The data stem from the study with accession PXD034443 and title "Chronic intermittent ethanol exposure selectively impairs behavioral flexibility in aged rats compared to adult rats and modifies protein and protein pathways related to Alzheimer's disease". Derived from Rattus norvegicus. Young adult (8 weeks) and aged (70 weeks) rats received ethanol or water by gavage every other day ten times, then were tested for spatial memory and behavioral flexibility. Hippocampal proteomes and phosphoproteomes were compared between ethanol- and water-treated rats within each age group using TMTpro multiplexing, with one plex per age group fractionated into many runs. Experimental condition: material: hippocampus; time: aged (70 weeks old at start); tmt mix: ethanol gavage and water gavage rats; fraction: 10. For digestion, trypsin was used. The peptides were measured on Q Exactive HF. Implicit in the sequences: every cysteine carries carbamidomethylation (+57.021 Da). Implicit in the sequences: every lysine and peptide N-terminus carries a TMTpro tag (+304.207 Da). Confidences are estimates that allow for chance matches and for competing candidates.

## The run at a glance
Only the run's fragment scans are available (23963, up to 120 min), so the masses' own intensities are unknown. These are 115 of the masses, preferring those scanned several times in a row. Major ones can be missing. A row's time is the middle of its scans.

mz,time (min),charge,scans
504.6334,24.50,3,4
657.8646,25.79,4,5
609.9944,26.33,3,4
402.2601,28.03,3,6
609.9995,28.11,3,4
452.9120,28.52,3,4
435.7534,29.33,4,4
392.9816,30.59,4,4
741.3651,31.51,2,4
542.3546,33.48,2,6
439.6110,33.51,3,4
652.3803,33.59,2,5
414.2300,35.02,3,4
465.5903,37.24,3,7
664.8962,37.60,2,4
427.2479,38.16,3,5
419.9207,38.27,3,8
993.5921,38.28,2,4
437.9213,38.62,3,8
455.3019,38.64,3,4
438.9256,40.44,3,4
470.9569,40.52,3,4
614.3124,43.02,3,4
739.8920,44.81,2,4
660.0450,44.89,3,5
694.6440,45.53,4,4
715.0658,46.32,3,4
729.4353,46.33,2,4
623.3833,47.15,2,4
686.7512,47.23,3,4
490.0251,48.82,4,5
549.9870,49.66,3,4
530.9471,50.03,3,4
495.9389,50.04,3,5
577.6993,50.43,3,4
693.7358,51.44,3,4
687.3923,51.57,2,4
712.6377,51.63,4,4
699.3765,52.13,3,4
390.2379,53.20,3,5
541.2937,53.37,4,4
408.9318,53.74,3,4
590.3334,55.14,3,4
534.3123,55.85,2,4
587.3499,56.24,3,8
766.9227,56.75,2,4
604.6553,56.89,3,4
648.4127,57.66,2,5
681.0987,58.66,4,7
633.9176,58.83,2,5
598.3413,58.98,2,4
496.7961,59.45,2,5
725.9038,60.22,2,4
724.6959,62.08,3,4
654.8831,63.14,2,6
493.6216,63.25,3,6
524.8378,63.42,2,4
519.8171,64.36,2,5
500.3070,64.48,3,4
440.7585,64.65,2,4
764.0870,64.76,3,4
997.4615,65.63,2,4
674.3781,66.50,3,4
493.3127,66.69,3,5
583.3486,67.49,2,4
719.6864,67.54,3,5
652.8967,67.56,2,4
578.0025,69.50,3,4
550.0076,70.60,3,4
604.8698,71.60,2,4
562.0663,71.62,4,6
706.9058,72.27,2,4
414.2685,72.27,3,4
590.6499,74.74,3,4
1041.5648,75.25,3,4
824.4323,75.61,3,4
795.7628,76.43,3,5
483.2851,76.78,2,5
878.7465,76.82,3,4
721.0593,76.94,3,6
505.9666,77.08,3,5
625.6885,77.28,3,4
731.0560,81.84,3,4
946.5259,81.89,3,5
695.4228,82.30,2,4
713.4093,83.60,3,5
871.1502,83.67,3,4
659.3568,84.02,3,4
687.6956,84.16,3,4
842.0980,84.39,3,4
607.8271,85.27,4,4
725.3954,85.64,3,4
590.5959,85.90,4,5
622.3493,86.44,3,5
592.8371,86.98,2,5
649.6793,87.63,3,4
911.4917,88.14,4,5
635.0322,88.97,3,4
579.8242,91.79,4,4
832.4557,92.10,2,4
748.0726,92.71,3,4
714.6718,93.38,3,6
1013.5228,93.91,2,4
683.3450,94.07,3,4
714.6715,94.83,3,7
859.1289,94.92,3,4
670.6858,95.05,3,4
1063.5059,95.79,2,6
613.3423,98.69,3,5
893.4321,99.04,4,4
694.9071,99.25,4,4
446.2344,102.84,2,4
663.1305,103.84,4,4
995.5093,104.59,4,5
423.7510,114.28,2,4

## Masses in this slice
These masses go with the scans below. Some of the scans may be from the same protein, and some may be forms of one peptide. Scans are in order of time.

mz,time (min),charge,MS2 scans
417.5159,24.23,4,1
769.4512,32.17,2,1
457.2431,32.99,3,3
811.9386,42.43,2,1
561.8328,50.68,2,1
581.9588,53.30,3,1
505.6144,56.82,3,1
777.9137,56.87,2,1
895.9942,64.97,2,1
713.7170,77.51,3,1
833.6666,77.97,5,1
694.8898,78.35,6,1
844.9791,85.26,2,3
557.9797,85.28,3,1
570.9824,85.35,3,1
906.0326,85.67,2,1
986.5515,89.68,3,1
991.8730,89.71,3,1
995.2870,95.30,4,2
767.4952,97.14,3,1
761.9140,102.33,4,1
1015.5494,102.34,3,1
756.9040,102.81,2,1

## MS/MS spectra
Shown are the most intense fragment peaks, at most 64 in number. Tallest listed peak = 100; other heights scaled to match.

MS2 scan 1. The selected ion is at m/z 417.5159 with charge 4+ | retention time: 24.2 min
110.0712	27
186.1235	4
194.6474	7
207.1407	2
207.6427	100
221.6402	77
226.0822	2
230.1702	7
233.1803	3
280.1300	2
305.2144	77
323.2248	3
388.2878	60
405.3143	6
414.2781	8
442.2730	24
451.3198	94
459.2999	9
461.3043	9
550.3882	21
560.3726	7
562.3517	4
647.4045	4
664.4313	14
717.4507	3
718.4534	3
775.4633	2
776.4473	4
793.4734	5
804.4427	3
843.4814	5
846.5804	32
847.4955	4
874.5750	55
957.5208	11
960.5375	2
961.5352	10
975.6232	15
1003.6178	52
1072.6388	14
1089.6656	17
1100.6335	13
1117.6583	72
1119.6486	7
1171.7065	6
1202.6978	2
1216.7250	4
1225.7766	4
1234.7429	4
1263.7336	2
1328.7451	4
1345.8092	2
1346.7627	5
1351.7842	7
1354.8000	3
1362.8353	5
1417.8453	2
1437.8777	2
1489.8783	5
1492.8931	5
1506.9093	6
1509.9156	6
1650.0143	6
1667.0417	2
Ions assigned: {"110.0712": "H immonium", "221.6402": "b1 2+", "305.2144": "cleaved tag", "414.2781": "a1", "442.2730": "b1", "451.3198": "y1", "775.4633": "y5-H2O", "776.4473": "y5-NH3", "793.4734": "y5", "846.5804": "a2", "874.5750": "b2", "1216.7250": "b6", "1225.7766": "y6", "1667.0417": "precursor"}
Putative IDs:
1) HKSSAPK [0.85]
From: Insulin receptor substrate 1 (Irs1, P35570)

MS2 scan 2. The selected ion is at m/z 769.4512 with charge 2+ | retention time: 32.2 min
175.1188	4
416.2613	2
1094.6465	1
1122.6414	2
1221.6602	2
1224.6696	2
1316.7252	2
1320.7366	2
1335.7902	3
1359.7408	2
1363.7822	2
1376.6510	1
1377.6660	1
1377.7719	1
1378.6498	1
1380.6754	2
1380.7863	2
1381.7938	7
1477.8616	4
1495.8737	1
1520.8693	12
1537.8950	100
Ions assigned: {"175.1188": "y1", "416.2613": "y4", "1094.6465": "a4", "1122.6414": "b4", "1335.7902": "a7", "1363.7822": "b7", "1537.8950": "precursor"}
Putative IDs:
1) KYAEAVAR plus a sodium ion in place of a proton (+21.982 Da), site not determined [0.40]
From: Phosphoglycerate kinase 1 (Pgk1, P16617), if the peptide is right

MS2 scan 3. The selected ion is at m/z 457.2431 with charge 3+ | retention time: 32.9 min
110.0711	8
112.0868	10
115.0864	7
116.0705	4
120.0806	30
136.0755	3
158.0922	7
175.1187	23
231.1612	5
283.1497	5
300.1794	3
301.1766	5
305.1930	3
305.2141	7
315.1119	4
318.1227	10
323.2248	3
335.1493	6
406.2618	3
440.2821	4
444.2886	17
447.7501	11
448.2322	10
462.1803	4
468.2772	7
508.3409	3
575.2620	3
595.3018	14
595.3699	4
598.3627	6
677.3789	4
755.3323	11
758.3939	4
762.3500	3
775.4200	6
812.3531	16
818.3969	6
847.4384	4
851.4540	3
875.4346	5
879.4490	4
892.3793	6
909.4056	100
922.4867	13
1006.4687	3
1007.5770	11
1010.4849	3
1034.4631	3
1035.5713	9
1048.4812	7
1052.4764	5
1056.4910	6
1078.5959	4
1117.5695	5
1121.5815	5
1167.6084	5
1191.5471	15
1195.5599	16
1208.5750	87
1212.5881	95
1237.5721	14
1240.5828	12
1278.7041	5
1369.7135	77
Ions assigned: {"112.0868": "R-NH3 immonium", "120.0806": "F immonium", "158.0922": "y1-NH3", "175.1187": "y1", "231.1612": "b1 2+", "305.2141": "cleaved tag", "315.1119": "PGC internal", "318.1227": "y2-NH3", "335.1493": "y2", "448.2322": "y3", "462.1803": "PGCF internal", "575.2620": "PGCFL internal", "595.3018": "y4", "598.3627": "b3-NH3", "755.3323": "y5", "758.3939": "b4-NH3", "775.4200": "b4", "812.3531": "y6", "892.3793": "y7-NH3", "909.4056": "y7", "922.4867": "b5", "1007.5770": "a6", "1035.5713": "b6", "1369.7135": "precursor"}
Putative IDs:
1) RPGCFLCR [0.99]
From: Peroxiredoxin-like 2A (Prxl2a, Q6AXX6)

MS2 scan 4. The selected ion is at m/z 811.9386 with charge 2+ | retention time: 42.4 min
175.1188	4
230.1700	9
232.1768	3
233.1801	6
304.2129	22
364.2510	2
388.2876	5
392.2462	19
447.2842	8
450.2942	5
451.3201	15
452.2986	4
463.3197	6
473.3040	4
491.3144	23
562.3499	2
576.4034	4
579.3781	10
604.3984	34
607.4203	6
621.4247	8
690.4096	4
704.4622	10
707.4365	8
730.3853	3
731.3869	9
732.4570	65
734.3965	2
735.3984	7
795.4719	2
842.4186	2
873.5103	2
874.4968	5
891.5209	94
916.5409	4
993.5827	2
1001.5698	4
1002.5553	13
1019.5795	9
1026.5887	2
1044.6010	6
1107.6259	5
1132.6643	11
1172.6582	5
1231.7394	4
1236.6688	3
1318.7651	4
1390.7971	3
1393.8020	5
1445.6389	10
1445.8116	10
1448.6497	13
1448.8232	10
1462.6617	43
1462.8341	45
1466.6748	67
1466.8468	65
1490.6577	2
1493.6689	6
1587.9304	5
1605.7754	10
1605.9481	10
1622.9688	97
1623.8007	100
Ions assigned: -
Putative IDs: no confident match
Some peaks fit a peptide that may have been co-isolated: SVLQPSQQK/2 at m/z 811.99, with y1 451.3201, b2 491.3144, y2 579.3781, b3 604.3984, y3 707.4365, b4 732.4570, y5 891.5209, b6 916.5409, y6 1019.5795, b7 1044.6010, y7 1132.6643, b8 1172.6582, y8 1231.7394

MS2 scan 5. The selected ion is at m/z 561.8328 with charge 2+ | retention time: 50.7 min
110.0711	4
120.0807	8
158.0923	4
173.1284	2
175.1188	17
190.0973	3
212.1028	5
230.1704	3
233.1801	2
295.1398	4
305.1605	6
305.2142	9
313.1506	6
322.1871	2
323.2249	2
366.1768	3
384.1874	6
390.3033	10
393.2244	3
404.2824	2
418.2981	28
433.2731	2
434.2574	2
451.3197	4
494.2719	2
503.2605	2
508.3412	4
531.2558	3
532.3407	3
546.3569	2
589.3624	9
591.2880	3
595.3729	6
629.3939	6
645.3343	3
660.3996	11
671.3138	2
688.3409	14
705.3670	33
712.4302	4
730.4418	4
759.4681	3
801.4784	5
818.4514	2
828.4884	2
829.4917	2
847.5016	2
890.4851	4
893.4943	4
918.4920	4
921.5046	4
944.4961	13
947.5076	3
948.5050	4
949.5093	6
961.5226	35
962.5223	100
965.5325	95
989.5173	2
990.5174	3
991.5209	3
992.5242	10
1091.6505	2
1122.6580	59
Ions assigned: {"120.0807": "F immonium", "158.0923": "y1-NH3", "175.1188": "y1", "295.1398": "PNT-H2O internal", "305.1605": "y2-NH3", "305.2142": "cleaved tag", "313.1506": "PNT internal", "322.1871": "y2", "384.1874": "PNTA internal", "390.3033": "a1", "393.2244": "y3", "418.2981": "b1", "494.2719": "y4", "531.2558": "PNTAF internal", "591.2880": "y5-NH3", "629.3939": "b3", "688.3409": "y6-NH3", "705.3670": "y6", "712.4302": "b4-H2O", "730.4418": "b4", "801.4784": "b5", "1122.6580": "precursor"}
Putative IDs:
1) IPNTAFR [0.99]
From: N-acetylaspartate synthetase (Nat8l, D3ZVU9)

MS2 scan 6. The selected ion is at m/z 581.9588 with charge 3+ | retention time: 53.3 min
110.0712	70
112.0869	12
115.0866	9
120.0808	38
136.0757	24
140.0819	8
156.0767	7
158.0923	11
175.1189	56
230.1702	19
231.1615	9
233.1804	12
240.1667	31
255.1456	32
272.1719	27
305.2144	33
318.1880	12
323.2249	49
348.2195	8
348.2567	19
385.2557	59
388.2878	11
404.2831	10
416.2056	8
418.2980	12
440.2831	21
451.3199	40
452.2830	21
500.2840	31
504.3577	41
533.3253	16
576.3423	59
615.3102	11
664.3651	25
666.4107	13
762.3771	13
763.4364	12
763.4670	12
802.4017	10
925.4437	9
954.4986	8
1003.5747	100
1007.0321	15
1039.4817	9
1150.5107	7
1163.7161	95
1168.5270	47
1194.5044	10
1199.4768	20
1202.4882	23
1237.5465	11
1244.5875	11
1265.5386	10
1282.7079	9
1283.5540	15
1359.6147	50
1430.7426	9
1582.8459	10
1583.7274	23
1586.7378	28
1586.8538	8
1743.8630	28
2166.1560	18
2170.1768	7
Ions assigned: {"112.0869": "R-NH3 immonium", "120.0808": "F immonium", "136.0757": "Y immonium", "158.0923": "y1-NH3", "175.1189": "y1", "231.1615": "b1 2+", "255.1456": "y2-NH3", "272.1719": "y2", "305.2144": "cleaved tag", "385.2557": "y3", "500.2840": "y4", "576.3423": "b2", "615.3102": "y5", "762.3771": "y6", "802.4017": "b4-NH3", "925.4437": "y7", "1039.4817": "y8", "1150.5107": "y9-H2O", "1168.5270": "y9", "1244.5875": "b7", "1265.5386": "y10-H2O", "1283.5540": "y10", "1359.6147": "b8", "1743.8630": "precursor"}
Putative IDs:
1) RN[Deamidated]ENYFDDIPR [0.99]
From: Ankyrin repeat and sterile alpha motif domain-containing protein 1B (Anks1b, P0C6S7)

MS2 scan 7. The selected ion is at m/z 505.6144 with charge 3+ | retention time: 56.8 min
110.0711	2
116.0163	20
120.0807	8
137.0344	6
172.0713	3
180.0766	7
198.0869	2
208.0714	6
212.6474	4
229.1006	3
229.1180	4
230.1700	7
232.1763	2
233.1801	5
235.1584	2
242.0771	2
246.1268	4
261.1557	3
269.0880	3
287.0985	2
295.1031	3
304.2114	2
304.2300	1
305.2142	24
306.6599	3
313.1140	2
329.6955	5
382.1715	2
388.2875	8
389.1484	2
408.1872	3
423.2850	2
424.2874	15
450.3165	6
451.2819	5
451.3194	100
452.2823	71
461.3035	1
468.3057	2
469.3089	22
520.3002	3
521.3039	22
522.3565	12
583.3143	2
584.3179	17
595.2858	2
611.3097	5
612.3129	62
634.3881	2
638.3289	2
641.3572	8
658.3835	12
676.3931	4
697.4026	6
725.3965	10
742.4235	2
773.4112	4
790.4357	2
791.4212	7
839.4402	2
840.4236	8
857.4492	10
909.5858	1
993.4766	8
Ions assigned: {"120.0807": "F immonium", "172.0713": "NG internal", "269.0880": "D[Dehydrated]NG internal", "305.2142": "cleaved tag", "382.1715": "LD[Dehydrated]NG internal", "424.2874": "a1", "451.3194": "y1", "452.2823": "b1", "522.3565": "y2", "584.3179": "a2", "612.3129": "b2", "676.3931": "y4-NH3", "697.4026": "a3", "725.3965": "b3", "773.4112": "y5-NH3", "790.4357": "y5", "993.4766": "b6"}
Putative IDs:
1) FCLD[Dehydrated]NGAK [0.40]
From: Phosphoglycerate kinase 1 (Pgk1, P16617), if the peptide is right

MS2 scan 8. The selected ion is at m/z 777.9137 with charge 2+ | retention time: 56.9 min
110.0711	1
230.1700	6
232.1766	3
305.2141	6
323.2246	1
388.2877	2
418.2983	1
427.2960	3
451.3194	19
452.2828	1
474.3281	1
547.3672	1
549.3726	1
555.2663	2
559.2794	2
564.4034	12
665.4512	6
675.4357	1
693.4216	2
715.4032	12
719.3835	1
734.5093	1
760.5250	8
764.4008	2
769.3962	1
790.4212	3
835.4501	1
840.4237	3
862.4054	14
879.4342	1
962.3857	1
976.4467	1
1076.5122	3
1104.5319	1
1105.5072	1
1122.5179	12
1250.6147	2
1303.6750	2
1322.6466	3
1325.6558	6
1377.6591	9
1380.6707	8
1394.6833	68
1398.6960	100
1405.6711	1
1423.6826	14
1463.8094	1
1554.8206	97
Ions assigned: {"305.2141": "cleaved tag", "451.3194": "y1", "452.2828": "b1", "693.4216": "y4", "769.3962": "precursor-NH3 2+", "862.4054": "b4", "976.4467": "b5", "1554.8206": "precursor"}
Putative IDs:
1) FCLDNGAK with a sodium ion in place of a proton (+21.982 Da) (unlocalised) [0.40]
From: Phosphoglycerate kinase 1 (Pgk1, P16617), if the peptide is right

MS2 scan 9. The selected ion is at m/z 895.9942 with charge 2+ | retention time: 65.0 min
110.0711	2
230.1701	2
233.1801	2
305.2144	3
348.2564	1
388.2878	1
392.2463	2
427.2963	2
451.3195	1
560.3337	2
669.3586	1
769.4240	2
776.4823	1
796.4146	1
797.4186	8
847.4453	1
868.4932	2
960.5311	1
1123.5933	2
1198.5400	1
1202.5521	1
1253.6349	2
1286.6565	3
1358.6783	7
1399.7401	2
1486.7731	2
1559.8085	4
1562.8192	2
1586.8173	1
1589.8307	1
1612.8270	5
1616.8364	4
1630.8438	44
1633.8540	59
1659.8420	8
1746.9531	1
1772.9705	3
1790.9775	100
Ions assigned: {"305.2144": "cleaved tag", "392.2463": "b1", "451.3195": "y1", "847.4453": "y5", "960.5311": "y6", "1123.5933": "y7", "1253.6349": "b8", "1286.6565": "y8", "1399.7401": "y9", "1790.9775": "precursor"}
Putative IDs:
1) SIYYITGESK, carrying a sodium ion in place of a proton (+21.982 Da) at an undetermined site [0.40]
From: Heat shock protein HSP 90-beta (Hsp90ab1, P34058), if the peptide is right

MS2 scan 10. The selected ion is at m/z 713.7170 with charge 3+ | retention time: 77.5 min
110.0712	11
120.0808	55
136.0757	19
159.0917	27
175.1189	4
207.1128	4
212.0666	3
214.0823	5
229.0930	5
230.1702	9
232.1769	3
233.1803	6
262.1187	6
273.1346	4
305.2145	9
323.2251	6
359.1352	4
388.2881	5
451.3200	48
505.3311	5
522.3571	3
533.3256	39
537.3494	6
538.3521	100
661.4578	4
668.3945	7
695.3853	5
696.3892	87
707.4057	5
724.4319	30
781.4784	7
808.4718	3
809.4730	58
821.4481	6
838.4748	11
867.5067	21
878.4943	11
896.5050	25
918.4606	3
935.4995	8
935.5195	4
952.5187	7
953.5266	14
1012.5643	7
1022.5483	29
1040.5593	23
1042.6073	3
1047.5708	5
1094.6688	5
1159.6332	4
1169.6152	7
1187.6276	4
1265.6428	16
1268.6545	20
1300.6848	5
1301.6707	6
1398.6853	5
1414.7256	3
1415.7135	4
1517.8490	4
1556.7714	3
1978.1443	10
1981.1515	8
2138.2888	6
Ions assigned: {"120.0808": "F immonium", "136.0757": "Y immonium", "159.0917": "W immonium", "229.0930": "NN internal", "262.1187": "FN internal", "305.2145": "cleaved tag", "451.3200": "y1", "505.3311": "a2", "533.3256": "b2", "538.3521": "y2", "668.3945": "a3", "696.3892": "b3", "707.4057": "y3-NH3", "724.4319": "y3", "781.4784": "a4", "809.4730": "b4", "821.4481": "y4-NH3", "838.4748": "y4", "878.4943": "b5-H2O", "896.5050": "b5", "935.4995": "y5-NH3", "935.5195": "b6-H2O", "952.5187": "y5", "953.5266": "b6", "1012.5643": "a7", "1022.5483": "b7-H2O", "1040.5593": "b7", "1159.6332": "a8", "1169.6152": "b8-H2O", "1187.6276": "b8", "1301.6707": "b9", "1398.6853": "b10-NH3", "1415.7135": "b10"}
Putative IDs:
1) EVYLSGSFNNWSK [0.99]
From: 5'-AMP-activated protein kinase subunit beta-1 (Prkab1, P80386)

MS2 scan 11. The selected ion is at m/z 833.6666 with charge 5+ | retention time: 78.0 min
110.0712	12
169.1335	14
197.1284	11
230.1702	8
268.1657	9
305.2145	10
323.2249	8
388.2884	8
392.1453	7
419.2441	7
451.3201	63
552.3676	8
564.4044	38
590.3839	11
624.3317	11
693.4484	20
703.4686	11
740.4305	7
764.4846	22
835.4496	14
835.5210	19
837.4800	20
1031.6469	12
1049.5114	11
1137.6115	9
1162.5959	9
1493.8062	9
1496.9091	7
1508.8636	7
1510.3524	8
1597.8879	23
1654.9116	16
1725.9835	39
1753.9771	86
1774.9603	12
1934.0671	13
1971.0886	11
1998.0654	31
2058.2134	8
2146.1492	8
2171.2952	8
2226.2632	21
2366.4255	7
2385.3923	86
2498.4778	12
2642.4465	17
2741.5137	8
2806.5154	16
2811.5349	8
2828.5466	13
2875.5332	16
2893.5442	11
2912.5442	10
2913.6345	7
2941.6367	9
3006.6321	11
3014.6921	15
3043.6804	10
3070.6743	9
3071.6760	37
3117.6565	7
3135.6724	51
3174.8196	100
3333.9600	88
Ions assigned: {"110.0712": "H immonium", "305.2145": "cleaved tag", "451.3201": "y1", "564.4044": "y2", "590.3839": "b3", "693.4484": "y3", "703.4686": "b4", "740.4305": "b11-H2O 2+", "764.4846": "y4", "835.4496": "b13 2+", "835.5210": "y5", "1031.6469": "y7", "1493.8062": "b22-H2O 2+"}
Putative IDs:
1) SVVLM[Oxidation]SHLGRPDGVPMPDKYSLEPVAAELK [0.90]
From: Phosphoglycerate kinase 1 (Pgk1, P16617)

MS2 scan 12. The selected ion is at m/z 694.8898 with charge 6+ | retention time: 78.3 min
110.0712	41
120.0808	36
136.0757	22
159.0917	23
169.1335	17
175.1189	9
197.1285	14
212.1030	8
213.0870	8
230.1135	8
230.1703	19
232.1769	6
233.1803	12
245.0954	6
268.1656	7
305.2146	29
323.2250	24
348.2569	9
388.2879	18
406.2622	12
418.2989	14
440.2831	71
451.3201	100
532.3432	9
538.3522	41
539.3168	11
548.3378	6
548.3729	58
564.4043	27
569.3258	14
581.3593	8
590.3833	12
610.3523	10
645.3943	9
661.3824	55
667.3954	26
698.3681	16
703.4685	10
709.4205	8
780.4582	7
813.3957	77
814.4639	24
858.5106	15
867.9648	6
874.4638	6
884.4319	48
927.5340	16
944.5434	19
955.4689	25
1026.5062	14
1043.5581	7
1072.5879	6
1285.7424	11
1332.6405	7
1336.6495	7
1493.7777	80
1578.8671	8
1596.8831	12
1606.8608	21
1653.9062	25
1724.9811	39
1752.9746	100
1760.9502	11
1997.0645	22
The same neutral mass as scan 11, in a different charge state and at about the same time. A modification may sit on another residue here, which would move the fragments between the two sites. Shared peaks include that scan's b3, b4, y1 and y2.
Ions assigned: {"110.0712": "H immonium", "136.0757": "Y immonium", "268.1656": "PVA internal", "305.2146": "cleaved tag", "451.3201": "y1", "564.4043": "y2", "590.3833": "b3", "703.4685": "b4", "1578.8671": "b12-H2O", "1596.8831": "b12", "1606.8608": "b24-H2O 2+", "1653.9062": "b13", "1724.9811": "a14", "1752.9746": "b14", "1997.0645": "b16"}
Putative IDs:
1) SVVLMSHLGRPDGVPM[Oxidation]PDKYSLEPVAAELK [0.85]
From: Phosphoglycerate kinase 1 (Pgk1, P16617)

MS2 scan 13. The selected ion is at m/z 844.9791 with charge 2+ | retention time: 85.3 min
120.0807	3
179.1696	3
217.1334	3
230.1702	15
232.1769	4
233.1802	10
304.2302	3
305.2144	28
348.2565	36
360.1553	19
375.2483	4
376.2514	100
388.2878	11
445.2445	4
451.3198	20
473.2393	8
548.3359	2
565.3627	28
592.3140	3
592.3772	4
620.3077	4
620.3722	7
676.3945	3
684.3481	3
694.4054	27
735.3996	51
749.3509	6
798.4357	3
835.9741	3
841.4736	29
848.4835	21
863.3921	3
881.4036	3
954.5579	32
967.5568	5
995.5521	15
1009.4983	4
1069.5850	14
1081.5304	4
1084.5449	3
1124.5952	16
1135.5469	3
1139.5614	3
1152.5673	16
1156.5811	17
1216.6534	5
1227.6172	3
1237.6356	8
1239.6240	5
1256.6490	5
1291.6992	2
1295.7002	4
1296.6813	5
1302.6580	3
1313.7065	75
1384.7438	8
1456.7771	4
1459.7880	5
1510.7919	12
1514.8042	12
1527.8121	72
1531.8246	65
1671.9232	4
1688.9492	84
Ions assigned: {"120.0807": "F immonium", "305.2144": "cleaved tag", "348.2565": "a1", "360.1553": "PFD internal", "376.2514": "b1", "451.3198": "y1", "473.2393": "PFDL internal", "548.3359": "y2-NH3", "565.3627": "y2", "592.3772": "a3", "620.3077": "PFDLF internal", "620.3722": "b3", "676.3945": "y3-H2O", "694.4054": "y3", "735.3996": "b4", "749.3509": "PFDLFE internal", "835.9741": "precursor-H2O 2+", "841.4736": "y4", "848.4835": "b5", "954.5579": "y5", "967.5568": "a6", "995.5521": "b6", "1069.5850": "y6", "1124.5952": "b7", "1216.6534": "y7", "1295.7002": "y8-H2O", "1296.6813": "y8-NH3", "1313.7065": "y8", "1688.9492": "precursor"}
Putative IDs:
1) APFDLFENK [0.99]
From: Heat shock protein HSP 90-beta (Hsp90ab1, P34058)

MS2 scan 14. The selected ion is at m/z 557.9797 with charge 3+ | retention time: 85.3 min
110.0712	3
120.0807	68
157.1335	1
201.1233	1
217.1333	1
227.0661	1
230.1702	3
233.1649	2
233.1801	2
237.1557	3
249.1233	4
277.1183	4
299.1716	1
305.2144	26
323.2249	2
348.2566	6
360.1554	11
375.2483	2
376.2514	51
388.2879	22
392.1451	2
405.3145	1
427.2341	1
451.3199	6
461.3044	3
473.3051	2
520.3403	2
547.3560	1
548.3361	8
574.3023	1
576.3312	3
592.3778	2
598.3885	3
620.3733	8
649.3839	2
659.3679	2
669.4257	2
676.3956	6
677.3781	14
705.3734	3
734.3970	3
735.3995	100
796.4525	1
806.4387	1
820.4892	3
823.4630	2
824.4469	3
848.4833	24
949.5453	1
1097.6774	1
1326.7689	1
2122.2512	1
Against scan 13, the neutral mass is about 17.03 Da lighter. The peaks in common include that scan's b1, b3, b4, b5 and y1. Moved by the same mass: scan 13's y2 to 548.3361, y3 to 677.3781, y4 to 824.4469.
Ions assigned: {"120.0807": "F immonium", "227.0661": "EN[Ammonia-loss] internal", "249.1233": "FE-CO internal", "277.1183": "FE internal", "305.2144": "cleaved tag", "348.2566": "a1", "360.1554": "PFD internal", "376.2514": "b1", "451.3199": "y1", "473.3051": "b2", "548.3361": "y2", "592.3778": "a3", "620.3733": "b3", "659.3679": "y3-H2O", "677.3781": "y3", "735.3995": "b4", "806.4387": "y4-H2O", "820.4892": "a5", "824.4469": "y4", "848.4833": "b5"}
Putative IDs:
1) APFDLFEN[Ammonia-loss]K [0.75]
From: Heat shock protein HSP 90-beta (Hsp90ab1, P34058), if the peptide is right

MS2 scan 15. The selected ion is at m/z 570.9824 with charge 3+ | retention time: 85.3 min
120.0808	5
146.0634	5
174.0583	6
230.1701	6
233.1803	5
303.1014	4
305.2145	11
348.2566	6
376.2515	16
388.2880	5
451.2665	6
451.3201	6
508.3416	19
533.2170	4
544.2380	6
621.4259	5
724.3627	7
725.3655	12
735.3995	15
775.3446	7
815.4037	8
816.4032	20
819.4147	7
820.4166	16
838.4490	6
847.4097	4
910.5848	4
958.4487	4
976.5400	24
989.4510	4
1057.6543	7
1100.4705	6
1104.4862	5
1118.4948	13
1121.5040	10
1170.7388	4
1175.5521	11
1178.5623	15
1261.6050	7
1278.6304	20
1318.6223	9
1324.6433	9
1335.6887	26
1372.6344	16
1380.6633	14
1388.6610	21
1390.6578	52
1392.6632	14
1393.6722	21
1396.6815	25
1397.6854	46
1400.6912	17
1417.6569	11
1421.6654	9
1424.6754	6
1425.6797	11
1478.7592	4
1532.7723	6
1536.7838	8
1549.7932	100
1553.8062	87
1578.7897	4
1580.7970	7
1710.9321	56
Ions assigned: -
Putative IDs: no confident match

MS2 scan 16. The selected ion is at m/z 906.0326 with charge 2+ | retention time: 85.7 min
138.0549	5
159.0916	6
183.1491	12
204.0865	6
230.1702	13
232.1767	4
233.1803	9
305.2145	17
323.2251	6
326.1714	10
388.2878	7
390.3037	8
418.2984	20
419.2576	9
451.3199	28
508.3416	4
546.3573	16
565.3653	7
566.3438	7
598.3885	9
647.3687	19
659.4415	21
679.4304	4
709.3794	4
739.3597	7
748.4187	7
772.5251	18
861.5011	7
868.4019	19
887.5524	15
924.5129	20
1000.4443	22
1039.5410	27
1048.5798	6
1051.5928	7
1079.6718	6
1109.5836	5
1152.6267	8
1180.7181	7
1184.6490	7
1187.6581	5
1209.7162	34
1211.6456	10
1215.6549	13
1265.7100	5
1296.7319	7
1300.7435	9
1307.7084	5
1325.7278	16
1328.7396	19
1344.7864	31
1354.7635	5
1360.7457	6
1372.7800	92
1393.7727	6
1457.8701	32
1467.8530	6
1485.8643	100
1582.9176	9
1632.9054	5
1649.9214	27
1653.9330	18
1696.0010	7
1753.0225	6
Ions assigned: {"305.2145": "cleaved tag", "390.3037": "a1", "418.2984": "b1", "451.3199": "y1", "546.3573": "b2", "566.3438": "y2", "659.4415": "b3", "679.4304": "y3", "772.5251": "b4", "887.5524": "b5", "924.5129": "y5", "1039.5410": "y6", "1152.6267": "y7", "1265.7100": "y8", "1360.7457": "b9", "1393.7727": "y9"}
Putative IDs:
1) IQLIN[Deamidated]NMLDK [0.99]
From: Phosphoglycerate kinase 1 (Pgk1, P16617)

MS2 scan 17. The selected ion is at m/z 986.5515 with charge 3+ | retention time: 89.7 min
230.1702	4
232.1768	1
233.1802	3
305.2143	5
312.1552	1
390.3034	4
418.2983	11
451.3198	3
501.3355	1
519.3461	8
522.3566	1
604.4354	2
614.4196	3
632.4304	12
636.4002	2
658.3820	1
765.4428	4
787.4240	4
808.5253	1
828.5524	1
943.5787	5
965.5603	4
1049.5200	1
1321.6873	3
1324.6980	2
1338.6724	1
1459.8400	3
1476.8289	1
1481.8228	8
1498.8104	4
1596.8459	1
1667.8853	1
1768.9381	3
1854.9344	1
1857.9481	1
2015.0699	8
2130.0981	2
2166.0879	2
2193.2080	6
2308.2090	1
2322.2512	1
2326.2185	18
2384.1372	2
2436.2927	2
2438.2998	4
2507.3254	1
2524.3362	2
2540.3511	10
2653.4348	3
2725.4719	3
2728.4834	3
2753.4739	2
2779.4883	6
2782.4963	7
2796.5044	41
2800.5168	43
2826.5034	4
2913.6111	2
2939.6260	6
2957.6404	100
Ions assigned: {"305.2143": "cleaved tag", "312.1552": "PVD internal", "390.3034": "a1", "418.2983": "b1", "451.3198": "y1", "501.3355": "b2-H2O", "519.3461": "b2", "522.3566": "y2", "604.4354": "a3", "614.4196": "b3-H2O", "632.4304": "b3", "636.4002": "y3", "765.4428": "y4", "828.5524": "b5", "943.5787": "b6", "1459.8400": "y7", "1498.8104": "b11", "1596.8459": "y8", "1667.8853": "y9", "1768.9381": "y10", "2015.0699": "y12", "2130.0981": "y13", "2193.2080": "b14", "2308.2090": "y15-H2O", "2322.2512": "b15", "2326.2185": "y15", "2436.2927": "b16", "2507.3254": "b17", "2540.3511": "y17", "2957.6404": "precursor"}
Putative IDs:
1) ITLPVDFVTADKFDENAK with a sodium ion in place of a proton (+21.982 Da); the site is not settled [0.90]
From: Phosphoglycerate kinase 1 (Pgk1, P16617)

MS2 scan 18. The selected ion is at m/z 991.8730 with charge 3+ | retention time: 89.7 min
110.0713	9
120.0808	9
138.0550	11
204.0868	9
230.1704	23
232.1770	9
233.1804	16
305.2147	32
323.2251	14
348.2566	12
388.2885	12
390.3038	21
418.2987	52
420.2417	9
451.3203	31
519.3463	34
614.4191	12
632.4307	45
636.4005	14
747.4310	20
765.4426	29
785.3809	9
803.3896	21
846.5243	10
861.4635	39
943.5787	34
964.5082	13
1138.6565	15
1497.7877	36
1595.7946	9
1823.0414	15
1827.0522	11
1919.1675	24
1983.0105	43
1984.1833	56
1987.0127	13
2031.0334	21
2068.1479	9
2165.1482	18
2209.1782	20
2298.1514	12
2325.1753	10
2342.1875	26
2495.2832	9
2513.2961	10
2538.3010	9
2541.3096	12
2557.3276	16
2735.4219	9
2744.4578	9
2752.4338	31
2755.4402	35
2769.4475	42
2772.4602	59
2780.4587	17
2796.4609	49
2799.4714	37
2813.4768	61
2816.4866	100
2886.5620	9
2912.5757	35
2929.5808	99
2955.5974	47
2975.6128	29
Ions assigned: {"120.0808": "F immonium", "305.2147": "cleaved tag", "390.3038": "a1", "418.2987": "b1", "451.3203": "y1", "519.3463": "b2", "614.4191": "b3-H2O", "632.4307": "b3", "636.4005": "y3", "747.4310": "y4-H2O", "765.4426": "y4", "943.5787": "b6", "1497.7877": "y7", "1595.7946": "y8-NH3", "2031.0334": "y12", "2209.1782": "b14", "2325.1753": "y15-NH3", "2342.1875": "y15", "2538.3010": "y17-H2O"}
Putative IDs:
1) ITLPVDFVTADKFDENAK with a calcium ion in place of two protons (+37.947 Da); the site is not settled [0.40]
From: Phosphoglycerate kinase 1 (Pgk1, P16617), if the peptide is right

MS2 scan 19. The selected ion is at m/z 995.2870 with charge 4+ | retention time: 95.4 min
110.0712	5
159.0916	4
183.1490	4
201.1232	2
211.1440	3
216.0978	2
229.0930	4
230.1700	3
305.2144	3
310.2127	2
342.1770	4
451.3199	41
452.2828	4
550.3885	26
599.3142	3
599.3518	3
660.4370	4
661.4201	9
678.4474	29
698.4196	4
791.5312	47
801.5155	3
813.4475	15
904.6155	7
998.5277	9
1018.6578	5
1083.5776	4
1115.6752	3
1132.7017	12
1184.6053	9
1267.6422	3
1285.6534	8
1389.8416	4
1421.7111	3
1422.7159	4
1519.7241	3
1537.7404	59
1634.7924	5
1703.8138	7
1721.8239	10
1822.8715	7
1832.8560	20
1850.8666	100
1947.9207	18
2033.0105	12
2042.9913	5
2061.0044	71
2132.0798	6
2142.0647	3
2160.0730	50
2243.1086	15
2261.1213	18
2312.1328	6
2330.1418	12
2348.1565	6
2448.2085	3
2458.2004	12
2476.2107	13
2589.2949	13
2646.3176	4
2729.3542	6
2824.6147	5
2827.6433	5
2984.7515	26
Ions assigned: {"110.0712": "H immonium", "159.0916": "W immonium", "183.1490": "PI-CO internal", "201.1232": "VT internal", "211.1440": "PI internal", "216.0978": "SQ internal", "229.0930": "NN internal", "305.2144": "cleaved tag", "310.2127": "PIV internal", "342.1770": "NNI internal", "451.3199": "y1", "452.2828": "b1", "550.3885": "y2", "599.3518": "b2", "660.4370": "y3-H2O", "661.4201": "y3-NH3", "678.4474": "y3", "698.4196": "b3", "791.5312": "y4", "813.4475": "b4", "904.6155": "y5", "998.5277": "b6", "1018.6578": "y6", "1115.6752": "y7-NH3", "1132.7017": "y7", "1184.6053": "b7", "1267.6422": "b8-H2O", "1285.6534": "b8", "1389.8416": "y10", "1422.7159": "b9", "1519.7241": "b10-H2O", "1537.7404": "b10", "1634.7924": "b11", "1703.8138": "b12-H2O", "1721.8239": "b12", "1822.8715": "a13", "1832.8560": "b13-H2O", "1850.8666": "b13", "1947.9207": "b14", "2033.0105": "a15", "2042.9913": "b15-H2O", "2061.0044": "b15", "2132.0798": "a16", "2142.0647": "b16-H2O", "2160.0730": "b16", "2243.1086": "b17-H2O", "2261.1213": "b17", "2330.1418": "b18-H2O", "2348.1565": "b18", "2448.2085": "a19", "2458.2004": "b19-H2O", "2476.2107": "b19", "2589.2949": "b20", "2646.3176": "b21", "2729.3542": "b22-H2O"}
Putative IDs:
1) FFVDGQWTHDPSEPIVTSQLGTVNNIIQVK [0.99]
From: 5'-AMP-activated protein kinase subunit beta-1 (Prkab1, P80386)

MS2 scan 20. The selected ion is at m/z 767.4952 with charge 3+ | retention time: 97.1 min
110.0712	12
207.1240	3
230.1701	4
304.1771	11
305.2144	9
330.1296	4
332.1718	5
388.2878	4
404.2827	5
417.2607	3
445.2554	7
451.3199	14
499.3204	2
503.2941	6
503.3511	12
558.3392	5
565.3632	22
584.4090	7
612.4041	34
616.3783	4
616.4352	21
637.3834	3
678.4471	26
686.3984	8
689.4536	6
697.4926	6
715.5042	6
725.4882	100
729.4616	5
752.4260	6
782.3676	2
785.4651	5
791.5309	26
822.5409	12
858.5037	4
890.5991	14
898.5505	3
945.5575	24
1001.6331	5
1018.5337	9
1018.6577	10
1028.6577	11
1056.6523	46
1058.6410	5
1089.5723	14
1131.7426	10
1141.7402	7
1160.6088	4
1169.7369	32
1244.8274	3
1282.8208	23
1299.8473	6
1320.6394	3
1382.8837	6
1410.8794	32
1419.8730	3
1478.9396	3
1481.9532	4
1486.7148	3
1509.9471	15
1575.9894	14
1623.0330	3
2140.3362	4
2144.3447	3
Ions assigned: {"110.0712": "H immonium", "305.2144": "cleaved tag", "332.1718": "PPH internal", "445.2554": "LPPH internal", "451.3199": "y1", "499.3204": "b2", "558.3392": "PPHLL internal", "565.3632": "y2", "584.4090": "a3", "612.4041": "b3", "678.4471": "y3", "686.3984": "PPHLLQ internal", "697.4926": "a4", "725.4882": "b4", "791.5309": "y4", "822.5409": "b5", "890.5991": "y5", "1001.6331": "y6-NH3", "1018.6577": "y6", "1028.6577": "a7", "1056.6523": "b7", "1131.7426": "y7", "1141.7402": "a8", "1169.7369": "b8", "1244.8274": "y8", "1282.8208": "b9", "1382.8837": "a10", "1410.8794": "b10", "1478.9396": "y10", "1481.9532": "a11", "1509.9471": "b11", "1575.9894": "y11", "1623.0330": "b12"}
Putative IDs:
1) PPILPPHLLQVILNK [0.99]
From: 5'-AMP-activated protein kinase subunit beta-1 (Prkab1, P80386) (or a close relative)

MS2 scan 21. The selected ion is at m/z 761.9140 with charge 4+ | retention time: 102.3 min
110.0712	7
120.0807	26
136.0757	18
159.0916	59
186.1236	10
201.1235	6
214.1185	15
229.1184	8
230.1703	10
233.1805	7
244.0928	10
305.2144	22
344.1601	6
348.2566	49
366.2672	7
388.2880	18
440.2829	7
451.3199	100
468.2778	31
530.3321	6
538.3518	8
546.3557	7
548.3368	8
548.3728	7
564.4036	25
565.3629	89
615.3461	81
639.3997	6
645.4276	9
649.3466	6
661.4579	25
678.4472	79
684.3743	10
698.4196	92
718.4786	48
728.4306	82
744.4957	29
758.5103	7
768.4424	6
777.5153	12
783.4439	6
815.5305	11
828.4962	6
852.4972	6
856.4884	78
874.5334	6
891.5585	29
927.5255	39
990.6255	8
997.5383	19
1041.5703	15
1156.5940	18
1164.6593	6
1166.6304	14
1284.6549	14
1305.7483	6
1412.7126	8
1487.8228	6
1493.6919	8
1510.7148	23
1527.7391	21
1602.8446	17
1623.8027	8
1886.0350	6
Ions assigned: {"120.0807": "F immonium", "136.0757": "Y immonium", "159.0916": "W immonium", "186.1236": "VN-CO internal", "201.1235": "DL-CO internal", "214.1185": "VN internal", "229.1184": "DL internal", "244.0928": "DQ internal", "305.2144": "cleaved tag", "440.2829": "a1", "451.3199": "y1", "468.2778": "b1", "548.3368": "y2-NH3", "565.3629": "y2", "615.3461": "b2", "678.4472": "y3", "728.4306": "b3", "777.5153": "y4", "828.4962": "a4", "856.4884": "b4", "874.5334": "y5-NH3", "891.5585": "y5", "927.5255": "b5", "990.6255": "y6", "1041.5703": "b6", "1156.5940": "b7", "1284.6549": "b8", "1305.7483": "y8", "1412.7126": "b9", "1510.7148": "b10-NH3", "1527.7391": "b10", "1623.8027": "b11-NH3"}
Putative IDs:
1) YFLQANDQQDLVEWVNVLNK [0.99]
From: Pleckstrin homology domain containing A1 (Plekha1, A0A8I5ZUX8)

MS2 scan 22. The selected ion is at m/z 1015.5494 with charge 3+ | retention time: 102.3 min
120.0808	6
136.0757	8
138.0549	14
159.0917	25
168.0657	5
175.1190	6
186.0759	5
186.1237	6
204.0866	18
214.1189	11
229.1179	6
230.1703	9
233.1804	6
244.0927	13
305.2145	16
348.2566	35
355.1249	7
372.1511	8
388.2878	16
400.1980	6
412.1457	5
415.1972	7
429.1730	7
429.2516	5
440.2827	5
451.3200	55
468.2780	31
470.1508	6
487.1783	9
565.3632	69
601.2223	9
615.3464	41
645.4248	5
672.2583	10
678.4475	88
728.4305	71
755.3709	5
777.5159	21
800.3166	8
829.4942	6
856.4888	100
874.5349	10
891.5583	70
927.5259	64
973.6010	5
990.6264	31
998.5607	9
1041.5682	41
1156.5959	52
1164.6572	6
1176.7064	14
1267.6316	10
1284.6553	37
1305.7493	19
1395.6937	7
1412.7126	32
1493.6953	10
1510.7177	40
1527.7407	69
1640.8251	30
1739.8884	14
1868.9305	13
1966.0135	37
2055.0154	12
Same neutral mass as scan 21, in a different charge state and at about the same time. Recurring here: scan 21's b10, y1, y2, y3, y4, y5, y6 and y8.
Ions assigned: {"120.0808": "F immonium", "136.0757": "Y immonium", "159.0917": "W immonium", "186.1237": "VN-CO internal", "214.1189": "VN internal", "229.1179": "DL internal", "244.0927": "DQ internal", "305.2145": "cleaved tag", "372.1511": "DQQ internal", "400.1980": "WVN internal", "415.1972": "VEW internal", "429.1730": "QAND internal", "440.2827": "a1", "451.3200": "y1", "468.2780": "b1", "487.1783": "DQQD internal", "565.3632": "y2", "615.3464": "b2", "678.4475": "y3", "728.4305": "b3", "777.5159": "y4", "856.4888": "b4", "874.5349": "y5-NH3", "891.5583": "y5", "927.5259": "b5", "973.6010": "y6-NH3", "990.6264": "y6", "1041.5682": "b6", "1156.5959": "b7", "1176.7064": "y7", "1267.6316": "b8-NH3", "1284.6553": "b8", "1305.7493": "y8", "1395.6937": "b9-NH3", "1412.7126": "b9", "1510.7177": "b10-NH3", "1527.7407": "b10", "1640.8251": "b11", "1739.8884": "b12", "1868.9305": "b13", "2055.0154": "b14"}
Putative IDs:
1) YFLQANDQQDLVEWVNVLNK [0.99]
From: Pleckstrin homology domain containing A1 (Plekha1, A0A8I5ZUX8)

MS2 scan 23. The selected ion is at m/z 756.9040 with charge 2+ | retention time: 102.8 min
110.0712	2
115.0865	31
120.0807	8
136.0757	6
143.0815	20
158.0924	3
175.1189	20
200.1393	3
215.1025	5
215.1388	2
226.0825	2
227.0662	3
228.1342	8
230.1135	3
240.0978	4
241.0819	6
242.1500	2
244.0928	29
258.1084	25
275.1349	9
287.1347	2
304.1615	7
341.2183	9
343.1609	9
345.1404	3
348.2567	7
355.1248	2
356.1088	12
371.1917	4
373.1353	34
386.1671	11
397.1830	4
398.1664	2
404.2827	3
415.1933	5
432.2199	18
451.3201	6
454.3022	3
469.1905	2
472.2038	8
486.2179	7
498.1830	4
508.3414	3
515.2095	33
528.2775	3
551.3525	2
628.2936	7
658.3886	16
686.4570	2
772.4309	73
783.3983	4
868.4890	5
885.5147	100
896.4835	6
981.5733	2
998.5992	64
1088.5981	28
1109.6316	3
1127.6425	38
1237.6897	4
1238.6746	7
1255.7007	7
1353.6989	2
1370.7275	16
Ions assigned: -
Putative IDs: no confident match

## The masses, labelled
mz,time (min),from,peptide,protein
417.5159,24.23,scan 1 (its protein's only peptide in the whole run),HKSSAPK,Irs1 (rests on one peptide)
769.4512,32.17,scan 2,KYAEAVAR + a sodium ion in place of a proton (+21.982 Da) (site open) (only a guess),"Pgk1, if the peptide is right"
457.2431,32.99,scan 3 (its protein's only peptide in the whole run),RPGCFLCR,Prxl2a (rests on one peptide)
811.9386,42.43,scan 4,unassigned,-
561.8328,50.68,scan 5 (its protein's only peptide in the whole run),IPNTAFR,Nat8l (rests on one peptide)
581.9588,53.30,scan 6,RN[Deamidated]ENYFDDIPR,Anks1b
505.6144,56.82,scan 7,FCLD[Dehydrated]NGAK (only a guess),"Pgk1, if the peptide is right"
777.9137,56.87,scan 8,FCLDNGAK with a sodium ion in place of a proton (+21.982 Da); the site is not settled (only a guess),"Pgk1, if the peptide is right"
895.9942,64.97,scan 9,SIYYITGESK + a sodium ion in place of a proton (+21.982 Da) (site open) (only a guess),"Hsp90ab1, if the peptide is right"
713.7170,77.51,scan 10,EVYLSGSFNNWSK,Prkab1
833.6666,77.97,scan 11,SVVLM[Oxidation]SHLGRPDGVPMPDKYSLEPVAAELK,Pgk1
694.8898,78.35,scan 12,SVVLMSHLGRPDGVPM[Oxidation]PDKYSLEPVAAELK,Pgk1
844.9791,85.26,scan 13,APFDLFENK,Hsp90ab1
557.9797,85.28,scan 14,APFDLFEN[Ammonia-loss]K (uncertain),"Hsp90ab1, if the peptide is right"
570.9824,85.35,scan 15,unassigned,-
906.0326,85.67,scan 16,IQLIN[Deamidated]NMLDK,Pgk1
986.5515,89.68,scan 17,ITLPVDFVTADKFDENAK + a sodium ion in place of a proton (+21.982 Da) (site open),Pgk1
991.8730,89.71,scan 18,ITLPVDFVTADKFDENAK + a calcium ion in place of two protons (+37.947 Da) (site open) (only a guess),"Pgk1, if the peptide is right"
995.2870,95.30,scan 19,FFVDGQWTHDPSEPIVTSQLGTVNNIIQVK,Prkab1
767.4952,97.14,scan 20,PPILPPHLLQVILNK,Prkab1 (or a close relative)
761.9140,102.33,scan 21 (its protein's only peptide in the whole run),YFLQANDQQDLVEWVNVLNK,Plekha1 (rests on one peptide)
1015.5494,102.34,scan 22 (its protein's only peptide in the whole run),YFLQANDQQDLVEWVNVLNK,Plekha1 (rests on one peptide)
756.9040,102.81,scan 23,unassigned,-

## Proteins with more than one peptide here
- Scans 10, 19 and 20: 3 peptides of 5'-AMP-activated protein kinase subunit beta-1 (Prkab1, P80386). These scans cover residues 90-102, 127-156 and 203-217 of its 270 residues. 1 of the peptides could also come from a close relative.
- Scans 11, 12, 16 and 17: 3 peptides of Phosphoglycerate kinase 1 (Pgk1, P16617). These scans cover residues 57-86, 221-230 and 280-297 of its 417 residues. Scans 2, 7, 8 and 18 may belong here too.